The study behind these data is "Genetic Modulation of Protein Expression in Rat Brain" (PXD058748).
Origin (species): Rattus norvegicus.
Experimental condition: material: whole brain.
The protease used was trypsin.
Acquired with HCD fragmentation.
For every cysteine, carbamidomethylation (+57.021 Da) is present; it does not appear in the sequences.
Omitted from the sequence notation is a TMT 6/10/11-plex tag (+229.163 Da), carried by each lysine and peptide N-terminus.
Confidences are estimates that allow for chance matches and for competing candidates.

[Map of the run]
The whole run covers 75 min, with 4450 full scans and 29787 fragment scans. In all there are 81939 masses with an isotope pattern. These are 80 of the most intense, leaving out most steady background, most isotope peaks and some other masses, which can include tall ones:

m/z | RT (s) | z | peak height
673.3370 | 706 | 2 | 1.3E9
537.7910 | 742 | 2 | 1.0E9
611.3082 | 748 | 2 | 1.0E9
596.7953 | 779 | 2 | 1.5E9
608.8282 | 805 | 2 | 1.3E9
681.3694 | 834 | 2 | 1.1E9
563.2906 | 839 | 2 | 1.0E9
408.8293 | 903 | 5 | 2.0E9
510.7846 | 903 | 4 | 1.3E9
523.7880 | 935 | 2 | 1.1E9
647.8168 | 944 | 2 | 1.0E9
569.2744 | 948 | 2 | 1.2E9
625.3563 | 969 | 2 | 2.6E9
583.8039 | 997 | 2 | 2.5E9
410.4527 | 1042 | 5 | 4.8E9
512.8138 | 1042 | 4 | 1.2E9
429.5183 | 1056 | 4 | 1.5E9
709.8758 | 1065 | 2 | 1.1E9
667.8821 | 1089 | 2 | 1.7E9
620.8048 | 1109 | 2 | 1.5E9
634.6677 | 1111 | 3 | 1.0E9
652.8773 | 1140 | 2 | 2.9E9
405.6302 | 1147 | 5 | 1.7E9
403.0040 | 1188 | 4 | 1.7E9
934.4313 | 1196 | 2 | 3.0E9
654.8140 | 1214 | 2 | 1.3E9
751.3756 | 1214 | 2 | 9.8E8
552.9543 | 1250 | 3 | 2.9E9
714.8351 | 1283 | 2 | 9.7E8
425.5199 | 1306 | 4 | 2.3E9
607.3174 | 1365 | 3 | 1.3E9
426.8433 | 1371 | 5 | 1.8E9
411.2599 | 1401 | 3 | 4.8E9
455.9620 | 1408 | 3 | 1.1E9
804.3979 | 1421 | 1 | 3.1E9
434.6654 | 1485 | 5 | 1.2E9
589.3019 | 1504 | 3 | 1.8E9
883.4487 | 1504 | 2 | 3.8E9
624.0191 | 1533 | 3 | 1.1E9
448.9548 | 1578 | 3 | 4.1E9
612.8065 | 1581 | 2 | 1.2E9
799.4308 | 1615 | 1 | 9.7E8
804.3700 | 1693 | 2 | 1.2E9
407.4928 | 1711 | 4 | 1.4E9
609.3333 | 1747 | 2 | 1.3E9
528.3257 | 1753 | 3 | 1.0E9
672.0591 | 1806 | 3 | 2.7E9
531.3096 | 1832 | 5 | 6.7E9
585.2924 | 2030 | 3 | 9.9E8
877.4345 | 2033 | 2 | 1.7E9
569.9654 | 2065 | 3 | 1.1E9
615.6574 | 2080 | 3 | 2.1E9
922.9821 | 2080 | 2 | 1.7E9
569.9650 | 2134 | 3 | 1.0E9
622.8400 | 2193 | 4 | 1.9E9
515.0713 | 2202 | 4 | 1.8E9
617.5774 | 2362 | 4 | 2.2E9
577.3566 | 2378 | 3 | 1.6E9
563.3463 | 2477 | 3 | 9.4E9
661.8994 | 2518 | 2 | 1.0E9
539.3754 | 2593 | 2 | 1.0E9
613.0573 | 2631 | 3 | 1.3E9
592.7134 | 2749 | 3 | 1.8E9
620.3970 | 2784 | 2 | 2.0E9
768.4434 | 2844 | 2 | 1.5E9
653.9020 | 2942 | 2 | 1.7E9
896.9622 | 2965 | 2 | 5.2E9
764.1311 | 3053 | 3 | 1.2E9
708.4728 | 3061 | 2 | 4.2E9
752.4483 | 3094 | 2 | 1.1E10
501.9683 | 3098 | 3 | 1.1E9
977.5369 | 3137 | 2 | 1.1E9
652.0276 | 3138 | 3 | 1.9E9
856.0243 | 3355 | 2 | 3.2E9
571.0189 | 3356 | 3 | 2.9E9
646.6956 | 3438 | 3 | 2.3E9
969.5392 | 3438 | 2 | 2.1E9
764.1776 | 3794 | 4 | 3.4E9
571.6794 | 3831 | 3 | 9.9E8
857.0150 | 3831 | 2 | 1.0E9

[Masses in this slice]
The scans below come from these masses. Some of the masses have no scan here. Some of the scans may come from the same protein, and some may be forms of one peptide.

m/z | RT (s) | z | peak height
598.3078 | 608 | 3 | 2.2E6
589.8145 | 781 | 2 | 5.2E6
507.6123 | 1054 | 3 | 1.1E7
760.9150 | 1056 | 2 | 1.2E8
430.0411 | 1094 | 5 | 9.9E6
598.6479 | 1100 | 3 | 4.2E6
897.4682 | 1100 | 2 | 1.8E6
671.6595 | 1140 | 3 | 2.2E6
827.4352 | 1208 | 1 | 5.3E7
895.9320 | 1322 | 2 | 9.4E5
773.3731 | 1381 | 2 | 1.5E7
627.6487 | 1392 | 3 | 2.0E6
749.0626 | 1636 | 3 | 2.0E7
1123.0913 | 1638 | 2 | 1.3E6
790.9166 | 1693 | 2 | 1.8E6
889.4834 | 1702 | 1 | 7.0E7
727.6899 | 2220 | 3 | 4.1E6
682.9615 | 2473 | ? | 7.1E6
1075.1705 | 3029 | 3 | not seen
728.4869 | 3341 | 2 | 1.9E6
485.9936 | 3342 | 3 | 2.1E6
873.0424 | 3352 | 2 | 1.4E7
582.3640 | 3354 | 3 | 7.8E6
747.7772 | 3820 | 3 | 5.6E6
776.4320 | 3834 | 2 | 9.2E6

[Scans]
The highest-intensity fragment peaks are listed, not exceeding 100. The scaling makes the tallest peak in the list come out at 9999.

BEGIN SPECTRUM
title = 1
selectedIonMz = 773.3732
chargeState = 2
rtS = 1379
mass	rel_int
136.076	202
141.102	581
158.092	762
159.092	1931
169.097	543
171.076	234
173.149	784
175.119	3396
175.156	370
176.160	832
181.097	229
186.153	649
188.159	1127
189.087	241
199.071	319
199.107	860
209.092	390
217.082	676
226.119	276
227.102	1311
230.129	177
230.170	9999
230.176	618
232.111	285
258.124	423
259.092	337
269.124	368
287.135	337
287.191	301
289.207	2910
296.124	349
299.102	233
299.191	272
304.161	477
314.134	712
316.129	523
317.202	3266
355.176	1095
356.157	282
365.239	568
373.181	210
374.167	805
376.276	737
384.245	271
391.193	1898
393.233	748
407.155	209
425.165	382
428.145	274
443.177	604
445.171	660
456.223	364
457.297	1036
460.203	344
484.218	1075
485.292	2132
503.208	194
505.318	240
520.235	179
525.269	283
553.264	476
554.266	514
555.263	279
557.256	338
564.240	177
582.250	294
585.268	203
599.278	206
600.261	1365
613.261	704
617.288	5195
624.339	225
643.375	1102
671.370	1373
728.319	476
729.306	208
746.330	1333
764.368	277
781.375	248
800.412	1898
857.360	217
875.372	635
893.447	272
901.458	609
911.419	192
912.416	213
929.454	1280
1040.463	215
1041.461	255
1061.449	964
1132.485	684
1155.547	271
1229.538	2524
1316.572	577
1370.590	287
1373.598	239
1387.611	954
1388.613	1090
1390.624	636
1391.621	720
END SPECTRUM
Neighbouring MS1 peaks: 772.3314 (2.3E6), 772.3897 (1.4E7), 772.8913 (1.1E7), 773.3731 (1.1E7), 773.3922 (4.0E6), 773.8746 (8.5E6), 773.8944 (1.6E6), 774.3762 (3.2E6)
Shortlist:
#1 SPAWEEPESER, 99%
Protein: Diacylglycerol kinase (Dgkh, D3ZSZ6)
Explained peaks:
* 141.102 = int. PA-CO
* 158.092 = y1-NH3
* 159.092 = Imm-W
* 169.097 = int. PA
* 175.119 = y1
* 189.087 = int. ES-CO
* 199.071 = int. ES-H2O
* 199.107 = int. EP-CO
* 209.092 = int. EP-H2O
* 217.082 = int. ES
* 227.102 = int. EP
* 230.129 = int. AW-CO
* 230.170 = intact tag
* 258.124 = int. AW
* 259.092 = int. EE
* 287.135 = y2-NH3
* 289.207 = a1
* 296.124 = int. PES-H2O
* 304.161 = y2
* 314.134 = int. PES
* 316.129 = int. WE
* 317.202 = b1
* 355.176 = int. PAW
* 373.181 = y3-H2O
* 374.167 = y3-NH3
* 391.193 = y3
* 443.177 = int. EPES
* 445.171 = int. WEE
* 457.297 = a3
* 484.218 = int. PAWE
* 485.292 = b3
* 503.208 = y4-NH3
* 520.235 = y4
* 599.278 = y5-H2O
* 600.261 = y5-NH3
* 613.261 = int. PAWEE
* 617.288 = y5
* 643.375 = a4
* 671.370 = b4
* 728.319 = y6-H2O
* 729.306 = y6-NH3
* 746.330 = y6
* 764.368 = precursor-H2O++
* 800.412 = b5
* 857.360 = y7-H2O
* 875.372 = y7
* 901.458 = a6
* 929.454 = b6
* 1061.449 = y8
* 1132.485 = y9
* 1155.547 = b8
* 1229.538 = y10

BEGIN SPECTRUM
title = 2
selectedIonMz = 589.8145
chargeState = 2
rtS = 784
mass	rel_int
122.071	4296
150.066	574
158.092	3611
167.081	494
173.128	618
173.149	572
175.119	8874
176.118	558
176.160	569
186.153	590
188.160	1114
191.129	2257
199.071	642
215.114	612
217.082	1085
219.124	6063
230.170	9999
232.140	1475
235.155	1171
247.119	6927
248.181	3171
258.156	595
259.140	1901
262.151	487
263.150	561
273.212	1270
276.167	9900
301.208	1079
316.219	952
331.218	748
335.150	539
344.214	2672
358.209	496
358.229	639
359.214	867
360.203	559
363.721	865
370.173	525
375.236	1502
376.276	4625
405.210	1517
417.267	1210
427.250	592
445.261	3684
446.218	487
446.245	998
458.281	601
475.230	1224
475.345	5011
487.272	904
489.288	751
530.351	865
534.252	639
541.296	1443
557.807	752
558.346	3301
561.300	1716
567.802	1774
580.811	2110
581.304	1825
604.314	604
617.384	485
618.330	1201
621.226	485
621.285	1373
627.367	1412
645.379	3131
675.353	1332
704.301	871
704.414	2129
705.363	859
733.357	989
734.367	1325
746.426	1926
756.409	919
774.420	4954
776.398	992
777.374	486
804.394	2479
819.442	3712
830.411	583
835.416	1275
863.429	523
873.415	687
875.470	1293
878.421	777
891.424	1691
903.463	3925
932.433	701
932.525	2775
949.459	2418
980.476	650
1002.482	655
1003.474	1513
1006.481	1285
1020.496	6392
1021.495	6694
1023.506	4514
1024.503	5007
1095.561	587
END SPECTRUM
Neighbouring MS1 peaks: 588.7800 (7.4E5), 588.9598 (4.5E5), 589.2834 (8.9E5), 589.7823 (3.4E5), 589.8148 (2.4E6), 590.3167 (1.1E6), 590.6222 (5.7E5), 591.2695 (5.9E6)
Shortlist:
#1 NTLSEETR, 99%
Protein: Golgin B1 (Golgb1, G3V6A8)
Explained peaks:
* 158.092 = y1-NH3
* 175.119 = y1
* 230.170 = intact tag
* 258.156 = y2-H2O
* 259.140 = y2-NH3
* 276.167 = y2
* 316.219 = a1
* 344.214 = b1
* 405.210 = y3
* 417.267 = a2
* 427.250 = b2-H2O
* 445.261 = b2
* 530.351 = a3
* 534.252 = y4
* 558.346 = b3
* 580.811 = precursor-H2O++
* 581.304 = precursor-NH3++
* 617.384 = a4
* 621.285 = y5
* 627.367 = b4-H2O
* 645.379 = b4
* 734.367 = y6
* 746.426 = a5
* 756.409 = b5-H2O
* 774.420 = b5
* 835.416 = y7
* 875.470 = a6
* 903.463 = b6

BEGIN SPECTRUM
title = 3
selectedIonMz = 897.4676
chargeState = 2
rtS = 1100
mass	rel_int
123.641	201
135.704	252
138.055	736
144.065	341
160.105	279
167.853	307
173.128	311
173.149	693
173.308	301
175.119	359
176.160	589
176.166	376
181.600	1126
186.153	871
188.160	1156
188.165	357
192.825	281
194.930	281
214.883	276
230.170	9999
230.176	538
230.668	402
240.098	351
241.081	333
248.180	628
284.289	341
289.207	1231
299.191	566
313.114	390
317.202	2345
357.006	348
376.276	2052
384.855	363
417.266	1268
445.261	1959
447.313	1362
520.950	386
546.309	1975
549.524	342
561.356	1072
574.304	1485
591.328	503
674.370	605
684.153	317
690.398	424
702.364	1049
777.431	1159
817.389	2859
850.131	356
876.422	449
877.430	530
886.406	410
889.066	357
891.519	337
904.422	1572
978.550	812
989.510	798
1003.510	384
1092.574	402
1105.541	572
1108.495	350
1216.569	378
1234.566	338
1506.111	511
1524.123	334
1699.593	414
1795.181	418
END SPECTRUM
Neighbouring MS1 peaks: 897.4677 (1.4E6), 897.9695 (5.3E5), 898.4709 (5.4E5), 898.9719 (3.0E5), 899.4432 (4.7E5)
Shortlist:
#1 SQEQDSLSENAK, 99%
Protein: Golgin B1 (Golgb1, G3V6A8)
Explained peaks:
* 230.170 = intact tag
* 289.207 = a1
* 317.202 = b1
* 376.276 = y1
* 417.266 = a2
* 445.261 = b2
* 447.313 = y2
* 546.309 = a3
* 561.356 = y3
* 574.304 = b3
* 674.370 = a4
* 690.398 = y4
* 702.364 = b4
* 777.431 = y5
* 817.389 = b5
* 876.422 = a6
* 886.406 = b6-H2O
* 904.422 = b6
* 1092.574 = y8

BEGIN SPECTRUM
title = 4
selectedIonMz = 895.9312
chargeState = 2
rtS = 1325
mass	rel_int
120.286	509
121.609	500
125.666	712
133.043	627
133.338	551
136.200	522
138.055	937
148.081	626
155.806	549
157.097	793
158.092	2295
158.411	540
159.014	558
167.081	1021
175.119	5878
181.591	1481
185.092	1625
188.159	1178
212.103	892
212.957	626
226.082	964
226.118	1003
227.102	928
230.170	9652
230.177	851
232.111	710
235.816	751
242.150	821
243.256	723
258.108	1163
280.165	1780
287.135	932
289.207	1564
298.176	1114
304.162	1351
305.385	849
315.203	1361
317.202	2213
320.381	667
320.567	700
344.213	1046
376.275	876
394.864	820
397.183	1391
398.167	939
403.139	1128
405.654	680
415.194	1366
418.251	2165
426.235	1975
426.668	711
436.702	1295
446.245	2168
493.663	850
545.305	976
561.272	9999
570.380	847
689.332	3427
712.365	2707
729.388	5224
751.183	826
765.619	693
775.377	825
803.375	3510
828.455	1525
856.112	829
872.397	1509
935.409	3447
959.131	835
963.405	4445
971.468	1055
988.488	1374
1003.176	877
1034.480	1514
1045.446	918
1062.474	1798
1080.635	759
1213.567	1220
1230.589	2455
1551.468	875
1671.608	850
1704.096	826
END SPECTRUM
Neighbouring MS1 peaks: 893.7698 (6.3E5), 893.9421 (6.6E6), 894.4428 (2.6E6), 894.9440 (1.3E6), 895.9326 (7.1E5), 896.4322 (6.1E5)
Shortlist:
#1 SEDQNCVPSLQER, 99%
Protein: Proline-rich coiled-coil 2B (Prrc2b, D3ZZ51)
Explained peaks:
* 133.043 = Imm-C(cam)
* 157.097 = int. PS-CO
* 158.092 = y1-NH3
* 167.081 = int. PS-H2O
* 175.119 = y1
* 185.092 = int. PS
* 230.170 = intact tag
* 242.150 = int. LQ
* 258.108 = int. QE
* 280.165 = int. PSL-H2O
* 287.135 = y2-NH3
* 289.207 = a1
* 298.176 = int. PSL
* 304.162 = y2
* 317.202 = b1
* 403.139 = int. QNC
* 415.194 = y3-NH3
* 418.251 = a2
* 426.235 = int. PSLQ
* 446.245 = b2
* 545.305 = y4
* 561.272 = b3
* 689.332 = b4
* 712.365 = y6-NH3
* 729.388 = y6
* 775.377 = a5
* 803.375 = b5
* 828.455 = y7
* 935.409 = a6
* 963.405 = b6
* 971.468 = y8-NH3
* 988.488 = y8
* 1034.480 = a7
* 1045.446 = b7-NH3
* 1062.474 = b7
* 1213.567 = y10-NH3
* 1230.589 = y10

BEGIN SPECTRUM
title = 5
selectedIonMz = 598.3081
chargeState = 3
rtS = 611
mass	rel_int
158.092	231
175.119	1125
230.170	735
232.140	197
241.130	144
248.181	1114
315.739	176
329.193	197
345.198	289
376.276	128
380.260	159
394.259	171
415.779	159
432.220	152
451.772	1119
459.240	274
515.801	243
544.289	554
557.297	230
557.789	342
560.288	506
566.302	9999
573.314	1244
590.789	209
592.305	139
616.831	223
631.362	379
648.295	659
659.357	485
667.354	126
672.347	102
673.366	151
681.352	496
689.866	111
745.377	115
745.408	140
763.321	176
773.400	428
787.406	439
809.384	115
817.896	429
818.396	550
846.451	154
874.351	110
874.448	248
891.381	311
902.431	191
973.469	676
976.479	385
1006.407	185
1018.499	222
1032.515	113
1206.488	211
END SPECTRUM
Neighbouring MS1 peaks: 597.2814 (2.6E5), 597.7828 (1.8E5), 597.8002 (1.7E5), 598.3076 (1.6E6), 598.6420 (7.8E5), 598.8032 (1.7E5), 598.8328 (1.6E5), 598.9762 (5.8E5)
Shortlist:
#1 KAEDQDSEQER, 99%
Protein: RNA polymerase II subunit A C-terminal domain phosphatase (Ctdp1, A0A0G2K0J7)
Explained peaks:
* 158.092 = y1-NH3
* 175.119 = y1
* 230.170 = intact tag
* 394.259 = b3++
* 432.220 = y3
* 451.772 = b4++
* 515.801 = b5++
* 573.314 = b6++
* 592.305 = precursor-H2O+++
* 616.831 = b7++
* 648.295 = y5
* 672.347 = b8-H2O++
* 681.352 = b8++
* 745.377 = b9++
* 763.321 = y6
* 874.351 = y7-NH3
* 891.381 = y7
* 1006.407 = y8
* 1206.488 = y10

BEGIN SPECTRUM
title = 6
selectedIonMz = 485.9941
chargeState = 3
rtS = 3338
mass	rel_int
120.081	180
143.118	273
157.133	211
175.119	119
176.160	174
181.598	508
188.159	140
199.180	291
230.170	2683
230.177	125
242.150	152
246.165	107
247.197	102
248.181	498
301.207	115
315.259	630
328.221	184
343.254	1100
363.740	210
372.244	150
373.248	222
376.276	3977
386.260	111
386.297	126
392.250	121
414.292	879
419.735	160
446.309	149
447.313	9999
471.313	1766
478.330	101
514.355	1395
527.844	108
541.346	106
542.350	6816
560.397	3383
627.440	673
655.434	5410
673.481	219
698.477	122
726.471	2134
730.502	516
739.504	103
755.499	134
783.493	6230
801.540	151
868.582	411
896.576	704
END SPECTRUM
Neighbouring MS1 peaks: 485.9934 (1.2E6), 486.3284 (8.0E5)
Shortlist:
#1 LAGALAGLIAK, 99%
Protein: Dystonin (Dst, A0A8I5ZQD4)
Explained peaks:
* 230.170 = intact tag
* 242.150 = int. GAL
* 315.259 = a1
* 343.254 = b1
* 376.276 = y1
* 386.297 = a2
* 414.292 = b2
* 447.313 = y2
* 471.313 = b3
* 514.355 = a4
* 542.350 = b4
* 560.397 = y3
* 627.440 = a5
* 655.434 = b5
* 673.481 = y4
* 698.477 = a6
* 726.471 = b6
* 730.502 = y5
* 755.499 = a7
* 783.493 = b7
* 801.540 = y6
* 868.582 = a8
* 896.576 = b8

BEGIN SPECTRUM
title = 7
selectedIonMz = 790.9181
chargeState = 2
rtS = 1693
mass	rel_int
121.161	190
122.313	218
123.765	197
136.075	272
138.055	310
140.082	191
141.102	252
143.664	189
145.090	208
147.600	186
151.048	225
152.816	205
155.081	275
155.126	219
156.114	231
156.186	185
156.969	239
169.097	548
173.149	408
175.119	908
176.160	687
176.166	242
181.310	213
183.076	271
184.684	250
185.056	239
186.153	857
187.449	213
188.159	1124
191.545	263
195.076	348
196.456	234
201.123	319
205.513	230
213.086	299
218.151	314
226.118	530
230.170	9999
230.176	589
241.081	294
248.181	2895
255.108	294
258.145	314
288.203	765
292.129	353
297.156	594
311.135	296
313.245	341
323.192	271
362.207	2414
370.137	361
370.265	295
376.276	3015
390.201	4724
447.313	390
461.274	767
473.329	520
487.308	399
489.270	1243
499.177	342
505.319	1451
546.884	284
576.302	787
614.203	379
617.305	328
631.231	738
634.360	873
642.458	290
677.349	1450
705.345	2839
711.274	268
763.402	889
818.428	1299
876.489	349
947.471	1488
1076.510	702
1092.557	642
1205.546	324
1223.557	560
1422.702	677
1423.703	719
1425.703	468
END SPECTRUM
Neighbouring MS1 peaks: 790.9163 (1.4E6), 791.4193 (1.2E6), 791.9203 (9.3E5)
Shortlist:
#1 CVSELEEEK, 99%
Protein: Golgin B1 (Golgb1, G3V6A8)
Explained peaks:
* 230.170 = intact tag
* 362.207 = a1
* 376.276 = y1
* 390.201 = b1
* 461.274 = a2
* 487.308 = y2-H2O
* 489.270 = b2
* 505.319 = y2
* 576.302 = b3
* 634.360 = y3
* 677.349 = a4
* 705.345 = b4
* 763.402 = y4
* 818.428 = b5
* 876.489 = y5
* 947.471 = b6
* 1076.510 = b7
* 1092.557 = y7
* 1205.546 = b8

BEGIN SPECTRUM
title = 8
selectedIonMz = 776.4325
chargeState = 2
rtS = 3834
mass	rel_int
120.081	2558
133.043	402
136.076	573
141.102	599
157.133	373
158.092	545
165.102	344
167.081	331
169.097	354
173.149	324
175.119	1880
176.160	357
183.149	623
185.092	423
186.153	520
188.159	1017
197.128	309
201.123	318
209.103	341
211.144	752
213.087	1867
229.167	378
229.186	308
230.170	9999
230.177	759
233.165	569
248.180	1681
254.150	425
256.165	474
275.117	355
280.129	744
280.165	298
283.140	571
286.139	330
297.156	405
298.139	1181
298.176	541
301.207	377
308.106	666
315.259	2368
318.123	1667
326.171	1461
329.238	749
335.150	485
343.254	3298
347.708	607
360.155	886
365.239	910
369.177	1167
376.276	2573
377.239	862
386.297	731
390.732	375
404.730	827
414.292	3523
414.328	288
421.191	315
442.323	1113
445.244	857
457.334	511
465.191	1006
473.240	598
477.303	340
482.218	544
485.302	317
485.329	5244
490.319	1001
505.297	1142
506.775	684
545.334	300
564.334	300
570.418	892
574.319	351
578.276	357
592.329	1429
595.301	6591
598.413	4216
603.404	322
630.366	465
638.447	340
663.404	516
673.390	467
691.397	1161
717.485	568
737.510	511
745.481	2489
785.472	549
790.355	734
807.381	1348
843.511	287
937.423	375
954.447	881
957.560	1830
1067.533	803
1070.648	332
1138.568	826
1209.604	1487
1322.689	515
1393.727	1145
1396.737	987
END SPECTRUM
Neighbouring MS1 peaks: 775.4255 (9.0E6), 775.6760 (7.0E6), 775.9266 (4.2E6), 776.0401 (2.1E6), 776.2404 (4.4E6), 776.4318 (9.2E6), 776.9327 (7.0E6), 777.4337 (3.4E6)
Shortlist:
#1 LAALFPDLFCR, 99%
Protein: Multiple inositol polyphosphate phosphatase 1 (Minpp1, O35217)
Explained peaks:
* 120.081 = Imm-F
* 133.043 = Imm-C(cam)
* 158.092 = y1-NH3
* 175.119 = y1
* 185.092 = int. PD-CO
* 213.087 = int. PD
* 230.170 = intact tag
* 256.165 = int. AAL
* 308.106 = int. FC
* 315.259 = a1
* 318.123 = y2-NH3
* 326.171 = int. PDL
* 335.150 = y2
* 343.254 = b1
* 360.155 = int. FPD
* 386.297 = a2
* 414.292 = b2
* 421.191 = int. LFC
* 457.334 = a3
* 465.191 = y3-NH3
* 473.240 = int. LFPD
* 482.218 = y3
* 485.329 = b3
* 570.418 = a4
* 578.276 = y4-NH3
* 595.301 = y4
* 598.413 = b4
* 717.485 = a5
* 745.481 = b5
* 790.355 = y6-NH3
* 807.381 = y6
* 937.423 = y7-NH3
* 954.447 = y7
* 957.560 = b7
* 1067.533 = y8
* 1070.648 = b8
* 1138.568 = y9
* 1209.604 = y10

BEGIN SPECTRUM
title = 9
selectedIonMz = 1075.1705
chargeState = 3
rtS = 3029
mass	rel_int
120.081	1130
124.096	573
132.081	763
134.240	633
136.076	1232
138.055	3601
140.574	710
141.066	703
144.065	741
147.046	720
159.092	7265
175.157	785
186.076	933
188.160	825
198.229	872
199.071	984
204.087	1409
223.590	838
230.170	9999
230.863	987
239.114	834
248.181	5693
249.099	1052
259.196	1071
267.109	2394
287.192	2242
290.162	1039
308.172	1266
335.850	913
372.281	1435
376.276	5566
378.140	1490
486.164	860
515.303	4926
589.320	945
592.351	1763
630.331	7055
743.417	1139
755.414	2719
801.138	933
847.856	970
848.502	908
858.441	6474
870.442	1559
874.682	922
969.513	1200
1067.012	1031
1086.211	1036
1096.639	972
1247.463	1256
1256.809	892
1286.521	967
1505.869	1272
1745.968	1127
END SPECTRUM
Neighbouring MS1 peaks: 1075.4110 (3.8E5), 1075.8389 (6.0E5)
Shortlist:
#1 GLDDLDTDADDGWAGLHEEVDYSEK, 90%
Protein: Proline-rich coiled-coil 2B (Prrc2b, D3ZZ51)
Explained peaks:
* 136.076 = Imm-Y
* 159.092 = Imm-W
* 230.170 = intact tag
* 239.114 = int. HE-CO
* 249.099 = int. HE-H2O
* 259.196 = a1
* 267.109 = int. HE
* 287.192 = b1
* 308.172 = int. GLH
* 372.281 = a2
* 376.276 = y1
* 515.303 = b3
* 592.351 = y3
* 630.331 = b4
* 743.417 = b5
* 755.414 = y4
* 858.441 = b6
* 870.442 = y5
* 969.513 = y6

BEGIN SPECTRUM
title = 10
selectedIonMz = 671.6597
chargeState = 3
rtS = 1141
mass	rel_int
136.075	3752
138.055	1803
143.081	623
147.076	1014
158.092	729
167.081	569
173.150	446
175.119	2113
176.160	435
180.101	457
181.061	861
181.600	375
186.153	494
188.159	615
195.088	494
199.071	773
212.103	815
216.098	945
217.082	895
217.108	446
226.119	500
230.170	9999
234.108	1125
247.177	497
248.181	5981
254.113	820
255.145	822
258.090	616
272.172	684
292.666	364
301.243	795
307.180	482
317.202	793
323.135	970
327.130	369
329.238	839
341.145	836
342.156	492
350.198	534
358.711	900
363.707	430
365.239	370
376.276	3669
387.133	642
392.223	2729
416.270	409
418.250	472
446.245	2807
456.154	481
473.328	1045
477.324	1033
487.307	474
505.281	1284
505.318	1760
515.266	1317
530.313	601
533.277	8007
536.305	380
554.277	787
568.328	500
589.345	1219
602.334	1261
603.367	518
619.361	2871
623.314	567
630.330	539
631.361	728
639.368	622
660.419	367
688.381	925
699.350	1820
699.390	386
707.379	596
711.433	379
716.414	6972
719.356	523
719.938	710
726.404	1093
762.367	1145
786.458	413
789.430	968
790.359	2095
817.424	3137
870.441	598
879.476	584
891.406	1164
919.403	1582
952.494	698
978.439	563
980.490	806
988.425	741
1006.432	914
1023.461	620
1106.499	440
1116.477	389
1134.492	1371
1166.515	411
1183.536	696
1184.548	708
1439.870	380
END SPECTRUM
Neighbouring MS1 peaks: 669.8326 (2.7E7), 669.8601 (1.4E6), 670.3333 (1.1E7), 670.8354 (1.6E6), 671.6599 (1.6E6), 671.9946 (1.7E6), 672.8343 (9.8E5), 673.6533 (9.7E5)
Shortlist:
#1 SESPCESQYPNEK, 99%
Protein: THO complex subunit 2 (Thoc2, A0A0G2K8V3)
Explained peaks:
* 136.075 = Imm-Y
* 230.170 = intact tag
* 317.202 = b1
* 323.135 = int. PNE-H2O
* 341.145 = int. PNE
* 350.198 = y4-NH3++
* 358.711 = y4++
* 376.276 = y1
* 387.133 = int. PCE
* 418.250 = a2
* 446.245 = b2
* 487.307 = y2-H2O
* 505.281 = a3
* 505.318 = y2
* 515.266 = b3-H2O
* 533.277 = b3
* 602.334 = y3-NH3
* 619.361 = y3
* 630.330 = b4
* 699.390 = y4-NH3
* 716.414 = y4
* 762.367 = a5
* 790.359 = b5
* 879.476 = y5
* 891.406 = a6
* 919.403 = b6
* 978.439 = a7
* 988.425 = b7-H2O
* 1006.432 = b7
* 1106.499 = a8
* 1116.477 = b8-H2O
* 1134.492 = b8

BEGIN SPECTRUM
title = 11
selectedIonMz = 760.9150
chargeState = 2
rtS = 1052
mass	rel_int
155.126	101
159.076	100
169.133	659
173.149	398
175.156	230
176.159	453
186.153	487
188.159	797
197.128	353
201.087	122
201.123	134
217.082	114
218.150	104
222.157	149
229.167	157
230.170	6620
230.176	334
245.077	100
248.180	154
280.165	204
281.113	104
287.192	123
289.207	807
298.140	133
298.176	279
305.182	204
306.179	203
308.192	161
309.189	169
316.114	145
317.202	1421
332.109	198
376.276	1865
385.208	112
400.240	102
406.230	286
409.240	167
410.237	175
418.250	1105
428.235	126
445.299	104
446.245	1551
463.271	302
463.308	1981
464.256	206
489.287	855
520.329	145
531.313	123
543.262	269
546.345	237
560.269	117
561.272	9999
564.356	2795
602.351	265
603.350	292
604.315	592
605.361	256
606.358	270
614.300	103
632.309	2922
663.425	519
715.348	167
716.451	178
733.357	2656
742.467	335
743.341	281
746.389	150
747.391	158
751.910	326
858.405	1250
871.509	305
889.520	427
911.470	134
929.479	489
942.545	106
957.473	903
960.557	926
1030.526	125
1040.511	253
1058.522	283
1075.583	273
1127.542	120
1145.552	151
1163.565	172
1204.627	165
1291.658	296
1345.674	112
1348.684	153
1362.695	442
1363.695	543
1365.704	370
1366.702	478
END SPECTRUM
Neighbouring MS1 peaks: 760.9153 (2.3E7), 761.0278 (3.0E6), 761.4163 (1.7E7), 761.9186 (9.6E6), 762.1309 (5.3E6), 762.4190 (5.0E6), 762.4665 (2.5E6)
Shortlist:
#1 SEDAEPVTSK, 99%
Protein: ENAH, actin regulator (Enah, A0A8I6GMP8)
Explained peaks:
* 169.133 = int. PV-CO
* 197.128 = int. PV
* 201.087 = int. AE
* 201.123 = int. VT
* 217.082 = int. ED-CO
* 230.170 = intact tag
* 245.077 = int. ED
* 280.165 = int. PVT-H2O
* 289.207 = a1
* 298.140 = int. AEP
* 298.176 = int. PVT
* 316.114 = int. EDA
* 317.202 = b1
* 376.276 = y1
* 385.208 = int. PVTS
* 418.250 = a2
* 428.235 = b2-H2O
* 445.299 = y2-H2O
* 446.245 = b2
* 463.308 = y2
* 543.262 = b3-H2O
* 546.345 = y3-H2O
* 561.272 = b3
* 564.356 = y3
* 604.315 = a4
* 614.300 = b4-H2O
* 632.309 = b4
* 663.425 = y4
* 742.467 = y5-H2O
* 743.341 = b5-H2O
* 751.910 = precursor-H2O++
* 858.405 = b6
* 871.509 = y6-H2O
* 889.520 = y6
* 929.479 = a7
* 942.545 = y7-H2O
* 957.473 = b7
* 960.557 = y7
* 1030.526 = a8
* 1040.511 = b8-H2O
* 1058.522 = b8
* 1075.583 = y8
* 1127.542 = b9-H2O
* 1145.552 = b9
* 1204.627 = y9

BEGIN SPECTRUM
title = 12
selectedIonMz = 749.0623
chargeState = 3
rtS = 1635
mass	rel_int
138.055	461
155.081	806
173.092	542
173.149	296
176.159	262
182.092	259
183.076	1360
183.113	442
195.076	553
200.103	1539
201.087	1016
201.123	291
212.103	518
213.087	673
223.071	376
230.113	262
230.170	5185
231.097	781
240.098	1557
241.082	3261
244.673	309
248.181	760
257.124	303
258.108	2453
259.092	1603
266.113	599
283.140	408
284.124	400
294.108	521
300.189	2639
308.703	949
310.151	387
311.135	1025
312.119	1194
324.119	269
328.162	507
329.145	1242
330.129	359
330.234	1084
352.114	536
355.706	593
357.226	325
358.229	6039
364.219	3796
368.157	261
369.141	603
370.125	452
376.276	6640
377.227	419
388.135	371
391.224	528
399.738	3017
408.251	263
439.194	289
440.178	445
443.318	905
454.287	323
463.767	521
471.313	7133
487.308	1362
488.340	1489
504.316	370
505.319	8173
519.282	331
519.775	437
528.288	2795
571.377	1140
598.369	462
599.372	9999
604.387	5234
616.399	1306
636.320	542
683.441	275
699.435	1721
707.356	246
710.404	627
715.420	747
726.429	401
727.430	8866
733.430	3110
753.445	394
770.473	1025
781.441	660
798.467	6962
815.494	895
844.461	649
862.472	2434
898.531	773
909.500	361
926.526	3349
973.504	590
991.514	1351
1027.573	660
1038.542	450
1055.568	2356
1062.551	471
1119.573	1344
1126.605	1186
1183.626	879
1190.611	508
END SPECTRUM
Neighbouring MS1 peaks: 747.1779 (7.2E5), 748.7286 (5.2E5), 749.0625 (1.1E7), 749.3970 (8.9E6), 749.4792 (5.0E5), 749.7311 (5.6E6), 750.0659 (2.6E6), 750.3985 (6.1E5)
Shortlist:
#1 QLQQAQEAGAEEEVEK, 99%
Protein: Flap endonuclease 1 (Fen1, Q5XIP6)
Explained peaks:
* 173.092 = int. EA-CO
* 183.076 = int. EA-H2O
* 200.103 = int. QA
* 201.087 = int. EA
* 230.113 = int. QE-CO
* 230.170 = intact tag
* 231.097 = int. EE-CO
* 240.098 = int. QE-H2O
* 241.082 = int. EE-H2O
* 257.124 = int. QQ
* 258.108 = int. QE
* 259.092 = int. EE
* 311.135 = int. AQE-H2O
* 312.119 = int. AEE-H2O
* 328.162 = int. QQA
* 329.145 = int. AQE
* 330.129 = int. AEE
* 330.234 = a1
* 358.229 = b1
* 370.125 = int. EEE-H2O
* 376.276 = y1
* 388.135 = int. EEE
* 443.318 = a2
* 454.287 = b2-NH3
* 471.313 = b2
* 487.308 = y2-H2O
* 505.319 = y2
* 571.377 = a3
* 599.372 = b3
* 604.387 = y3
* 699.435 = a4
* 710.404 = b4-NH3
* 715.420 = y4-H2O
* 727.430 = b4
* 733.430 = y4
* 770.473 = a5
* 781.441 = b5-NH3
* 798.467 = b5
* 844.461 = y5-H2O
* 862.472 = y5
* 898.531 = a6
* 909.500 = b6-NH3
* 926.526 = b6
* 973.504 = y6-H2O
* 991.514 = y6
* 1027.573 = a7
* 1038.542 = b7-NH3
* 1055.568 = b7
* 1062.551 = y7
* 1119.573 = y8
* 1126.605 = b8
* 1183.626 = b9
* 1190.611 = y9

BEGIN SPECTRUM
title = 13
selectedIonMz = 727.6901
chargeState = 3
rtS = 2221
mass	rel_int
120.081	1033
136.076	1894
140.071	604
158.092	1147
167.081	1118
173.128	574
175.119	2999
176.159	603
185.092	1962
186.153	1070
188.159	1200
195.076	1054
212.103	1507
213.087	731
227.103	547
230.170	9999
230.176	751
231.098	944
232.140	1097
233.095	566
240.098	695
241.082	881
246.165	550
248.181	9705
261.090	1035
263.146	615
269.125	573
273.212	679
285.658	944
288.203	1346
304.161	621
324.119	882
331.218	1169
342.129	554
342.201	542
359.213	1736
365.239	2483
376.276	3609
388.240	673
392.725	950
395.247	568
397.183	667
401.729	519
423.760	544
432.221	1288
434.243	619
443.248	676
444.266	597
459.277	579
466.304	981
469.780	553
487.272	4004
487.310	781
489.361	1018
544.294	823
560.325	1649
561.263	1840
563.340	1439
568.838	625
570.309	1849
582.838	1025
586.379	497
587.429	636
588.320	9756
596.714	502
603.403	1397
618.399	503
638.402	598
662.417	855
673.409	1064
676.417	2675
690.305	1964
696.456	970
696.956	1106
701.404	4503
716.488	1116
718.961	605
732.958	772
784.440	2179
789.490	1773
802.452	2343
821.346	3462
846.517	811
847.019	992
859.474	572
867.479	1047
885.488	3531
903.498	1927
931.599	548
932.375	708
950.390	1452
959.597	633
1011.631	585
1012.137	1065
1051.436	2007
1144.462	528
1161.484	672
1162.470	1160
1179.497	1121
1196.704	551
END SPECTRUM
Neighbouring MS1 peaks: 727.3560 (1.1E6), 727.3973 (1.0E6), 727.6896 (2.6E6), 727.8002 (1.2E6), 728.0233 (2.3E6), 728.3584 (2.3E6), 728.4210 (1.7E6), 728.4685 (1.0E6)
Shortlist:
#1 EQTLTTVQTEMEEQER, 99%
Protein: Golgin B1 (Golgb1, G3V6A8)
Explained peaks:
* 158.092 = y1-NH3
* 175.119 = y1
* 230.170 = intact tag
* 304.161 = y2
* 331.218 = a1
* 359.213 = b1
* 432.221 = y3
* 459.277 = a2
* 487.272 = b2
* 560.325 = a3
* 561.263 = y4
* 570.309 = b3-H2O
* 588.320 = b3
* 673.409 = a4
* 690.305 = y5
* 701.404 = b4
* 784.440 = b5-H2O
* 802.452 = b5
* 821.346 = y6
* 885.488 = b6-H2O
* 903.498 = b6
* 932.375 = y7-H2O
* 950.390 = y7
* 1051.436 = y8
* 1161.484 = y9-H2O
* 1162.470 = y9-NH3
* 1179.497 = y9

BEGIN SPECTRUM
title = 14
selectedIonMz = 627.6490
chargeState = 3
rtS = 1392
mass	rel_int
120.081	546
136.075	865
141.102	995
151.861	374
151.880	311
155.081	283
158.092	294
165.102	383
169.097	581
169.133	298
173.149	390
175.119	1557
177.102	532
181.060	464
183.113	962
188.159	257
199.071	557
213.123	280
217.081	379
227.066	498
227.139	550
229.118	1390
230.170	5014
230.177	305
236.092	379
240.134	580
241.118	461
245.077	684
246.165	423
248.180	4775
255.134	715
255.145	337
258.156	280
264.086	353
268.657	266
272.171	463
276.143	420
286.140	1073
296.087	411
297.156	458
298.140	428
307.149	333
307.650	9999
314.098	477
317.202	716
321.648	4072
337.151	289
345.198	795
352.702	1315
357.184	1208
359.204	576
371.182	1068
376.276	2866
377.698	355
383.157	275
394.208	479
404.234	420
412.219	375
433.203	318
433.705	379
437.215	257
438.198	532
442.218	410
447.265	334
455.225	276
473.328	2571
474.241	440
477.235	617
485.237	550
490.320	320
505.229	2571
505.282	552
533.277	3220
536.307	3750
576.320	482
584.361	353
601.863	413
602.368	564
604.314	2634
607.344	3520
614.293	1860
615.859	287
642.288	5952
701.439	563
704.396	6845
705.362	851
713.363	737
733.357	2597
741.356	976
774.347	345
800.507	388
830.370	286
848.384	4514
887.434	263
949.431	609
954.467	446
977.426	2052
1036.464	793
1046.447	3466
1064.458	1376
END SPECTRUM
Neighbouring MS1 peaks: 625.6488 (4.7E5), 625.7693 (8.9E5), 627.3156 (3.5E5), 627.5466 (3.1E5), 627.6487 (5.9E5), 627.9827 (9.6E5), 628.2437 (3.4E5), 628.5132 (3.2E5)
Shortlist:
#1 SSEAEDESLPACK, 99%
Protein: Ribonuclease P/MRP subunit p30 (Rpp30, A0A8I6AG83)
Explained peaks:
* 230.170 = intact tag
* 268.657 = y2++
* 317.202 = b1
* 352.702 = y4++
* 376.276 = y1
* 404.234 = b2
* 505.282 = a3
* 533.277 = b3
* 536.307 = y2
* 576.320 = a4
* 604.314 = b4
* 607.344 = y3
* 704.396 = y4
* 705.362 = a5
* 733.357 = b5
* 830.370 = b6-H2O
* 848.384 = b6
* 949.431 = a7
* 977.426 = b7
* 1036.464 = a8
* 1046.447 = b8-H2O
* 1064.458 = b8

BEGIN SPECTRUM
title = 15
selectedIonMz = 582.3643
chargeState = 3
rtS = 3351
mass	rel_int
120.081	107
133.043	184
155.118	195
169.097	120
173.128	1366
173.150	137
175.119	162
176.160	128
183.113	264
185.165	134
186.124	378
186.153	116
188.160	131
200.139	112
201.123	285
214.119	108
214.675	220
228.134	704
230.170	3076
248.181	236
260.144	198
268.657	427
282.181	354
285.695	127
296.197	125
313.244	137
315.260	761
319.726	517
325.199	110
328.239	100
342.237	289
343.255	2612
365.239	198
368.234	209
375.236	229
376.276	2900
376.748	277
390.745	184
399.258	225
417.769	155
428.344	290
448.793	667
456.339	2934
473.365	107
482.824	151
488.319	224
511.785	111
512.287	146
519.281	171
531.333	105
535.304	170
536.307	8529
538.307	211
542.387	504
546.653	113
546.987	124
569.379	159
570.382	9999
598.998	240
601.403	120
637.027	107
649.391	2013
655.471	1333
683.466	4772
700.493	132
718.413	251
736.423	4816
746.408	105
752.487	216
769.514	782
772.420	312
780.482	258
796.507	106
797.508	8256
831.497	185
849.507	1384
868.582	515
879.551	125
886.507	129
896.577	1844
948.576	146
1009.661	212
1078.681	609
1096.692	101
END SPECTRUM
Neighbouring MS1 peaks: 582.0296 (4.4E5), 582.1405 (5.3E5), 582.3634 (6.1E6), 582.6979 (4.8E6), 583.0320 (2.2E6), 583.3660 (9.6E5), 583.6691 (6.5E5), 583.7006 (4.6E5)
Shortlist:
#1 LININVLSICK, 99%
Protein: Very-long-chain 3-oxoacyl-CoA reductase (Hsd17b12, Q6P7R8)
Explained peaks:
* 133.043 = Imm-C(cam)
* 173.128 = int. LS-CO
* 183.113 = int. LS-H2O
* 186.124 = int. NV-CO
* 200.139 = int. IN-CO
* 201.123 = int. LS
* 214.119 = int. NV
* 228.134 = int. IN
* 230.170 = intact tag
* 260.144 = y2-NH3++
* 268.657 = y2++
* 315.260 = a1
* 325.199 = y3++
* 343.255 = b1
* 376.276 = y1
* 428.344 = a2
* 456.339 = b2
* 519.281 = y2-NH3
* 536.307 = y2
* 542.387 = a3
* 570.382 = b3
* 649.391 = y3
* 655.471 = a4
* 683.466 = b4
* 718.413 = y4-H2O
* 736.423 = y4
* 769.514 = a5
* 780.482 = b5-NH3
* 797.508 = b5
* 831.497 = y5-H2O
* 849.507 = y5
* 868.582 = a6
* 879.551 = b6-NH3
* 896.577 = b6
* 948.576 = y6
* 1009.661 = b7
* 1078.681 = b8-H2O
* 1096.692 = b8

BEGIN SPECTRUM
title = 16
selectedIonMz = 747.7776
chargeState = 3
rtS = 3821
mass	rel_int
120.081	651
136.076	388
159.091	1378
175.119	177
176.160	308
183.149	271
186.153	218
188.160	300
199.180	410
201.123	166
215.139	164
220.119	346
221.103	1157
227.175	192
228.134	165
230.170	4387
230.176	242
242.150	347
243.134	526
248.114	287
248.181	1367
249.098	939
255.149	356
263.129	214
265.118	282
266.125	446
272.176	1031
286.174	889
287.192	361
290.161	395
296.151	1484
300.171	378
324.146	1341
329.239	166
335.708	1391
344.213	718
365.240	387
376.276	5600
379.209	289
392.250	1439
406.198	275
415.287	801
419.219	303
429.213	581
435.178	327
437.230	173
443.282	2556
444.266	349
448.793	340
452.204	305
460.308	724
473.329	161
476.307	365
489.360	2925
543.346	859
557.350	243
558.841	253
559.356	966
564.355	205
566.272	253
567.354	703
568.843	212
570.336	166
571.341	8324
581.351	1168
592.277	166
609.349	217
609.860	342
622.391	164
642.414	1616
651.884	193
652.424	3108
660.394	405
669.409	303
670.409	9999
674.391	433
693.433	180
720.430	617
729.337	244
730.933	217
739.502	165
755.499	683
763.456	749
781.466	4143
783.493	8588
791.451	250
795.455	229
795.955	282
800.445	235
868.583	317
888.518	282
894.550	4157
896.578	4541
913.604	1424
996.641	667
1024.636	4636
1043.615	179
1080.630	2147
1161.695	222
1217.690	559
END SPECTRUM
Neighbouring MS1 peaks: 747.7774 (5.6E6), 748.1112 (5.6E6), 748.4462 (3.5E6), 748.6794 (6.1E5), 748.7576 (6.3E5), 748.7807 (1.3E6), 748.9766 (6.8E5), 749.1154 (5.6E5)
Shortlist:
#1 GGVQVLLQHWIEYIK, 99%
Protein: Cullin-4B (Cul4b, A6JMK5)
Explained peaks:
* 136.076 = Imm-Y
* 159.091 = Imm-W
* 199.180 = int. LL-CO
* 215.139 = int. IE-CO
* 227.175 = int. LL
* 228.134 = int. VQ
* 230.170 = intact tag
* 242.150 = int. LQ
* 243.134 = int. IE
* 266.125 = int. QH
* 272.176 = int. WI-CO
* 287.192 = b1
* 296.151 = int. HW-CO
* 300.171 = int. WI
* 324.146 = int. HW
* 344.213 = b2
* 376.276 = y1
* 379.209 = int. LQH
* 406.198 = int. IEY
* 415.287 = a3
* 429.213 = int. WIE
* 437.230 = int. HWI
* 443.282 = b3
* 452.204 = int. QHW
* 489.360 = y2
* 543.346 = a4
* 566.272 = int. HWIE
* 571.341 = b4
* 581.351 = b9++
* 592.277 = int. WIEY
* 609.349 = y7++
* 642.414 = a5
* 652.424 = y3
* 670.409 = b5
* 674.391 = b10++
* 730.933 = b11++
* 755.499 = a6
* 763.456 = y4-H2O
* 781.466 = y4
* 783.493 = b6
* 795.455 = b12++
* 795.955 = b12++ 13C
* 868.583 = a7
* 894.550 = y5
* 896.578 = b7
* 996.641 = a8
* 1024.636 = b8
* 1080.630 = y6
* 1161.695 = b9
* 1217.690 = y7

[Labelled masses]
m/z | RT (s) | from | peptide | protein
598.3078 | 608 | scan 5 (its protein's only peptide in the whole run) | KAEDQDSEQER | Ctdp1 (rests on one peptide)
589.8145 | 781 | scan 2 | NTLSEETR | Golgb1
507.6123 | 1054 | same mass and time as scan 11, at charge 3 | SEDAEPVTSK | Enah
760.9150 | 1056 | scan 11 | SEDAEPVTSK | Enah
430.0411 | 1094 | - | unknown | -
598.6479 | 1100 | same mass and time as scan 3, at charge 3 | SQEQDSLSENAK | Golgb1
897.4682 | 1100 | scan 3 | SQEQDSLSENAK | Golgb1
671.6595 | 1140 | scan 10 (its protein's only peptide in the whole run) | SESPCESQYPNEK | Thoc2 (rests on one peptide)
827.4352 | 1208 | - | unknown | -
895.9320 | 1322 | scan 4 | SEDQNCVPSLQER | Prrc2b
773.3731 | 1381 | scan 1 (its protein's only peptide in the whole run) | SPAWEEPESER | Dgkh (rests on one peptide)
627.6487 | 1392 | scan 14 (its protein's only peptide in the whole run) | SSEAEDESLPACK | Rpp30 (rests on one peptide)
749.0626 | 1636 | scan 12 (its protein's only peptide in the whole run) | QLQQAQEAGAEEEVEK | Fen1 (rests on one peptide)
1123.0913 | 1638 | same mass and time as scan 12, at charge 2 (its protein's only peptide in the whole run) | QLQQAQEAGAEEEVEK | Fen1 (rests on one peptide)
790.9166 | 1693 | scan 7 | CVSELEEEK | Golgb1
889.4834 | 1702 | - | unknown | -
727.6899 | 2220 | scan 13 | EQTLTTVQTEMEEQER | Golgb1
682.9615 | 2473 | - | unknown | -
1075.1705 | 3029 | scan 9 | GLDDLDTDADDGWAGLHEEVDYSEK | Prrc2b
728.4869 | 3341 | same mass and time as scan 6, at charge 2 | LAGALAGLIAK | Dst
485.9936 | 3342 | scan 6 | LAGALAGLIAK | Dst
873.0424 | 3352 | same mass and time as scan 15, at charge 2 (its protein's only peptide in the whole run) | LININVLSICK | Hsd17b12 (rests on one peptide)
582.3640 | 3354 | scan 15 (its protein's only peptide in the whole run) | LININVLSICK | Hsd17b12 (rests on one peptide)
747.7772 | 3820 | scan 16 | GGVQVLLQHWIEYIK | Cul4b
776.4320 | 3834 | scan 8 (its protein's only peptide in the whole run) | LAALFPDLFCR | Minpp1 (rests on one peptide)

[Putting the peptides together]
- Scans 2, 3, 7 and 13: 4 peptides of Golgin B1 (Golgb1, G3V6A8). These scans cover residues 1397-1412, 1727-1734, 1774-1785 and 1941-1949 of its 3228 residues.
- Scans 4 and 9: 2 peptides of Proline-rich coiled-coil 2B (Prrc2b, D3ZZ51). These scans cover residues 359-383 and 746-758 of its 2240 residues.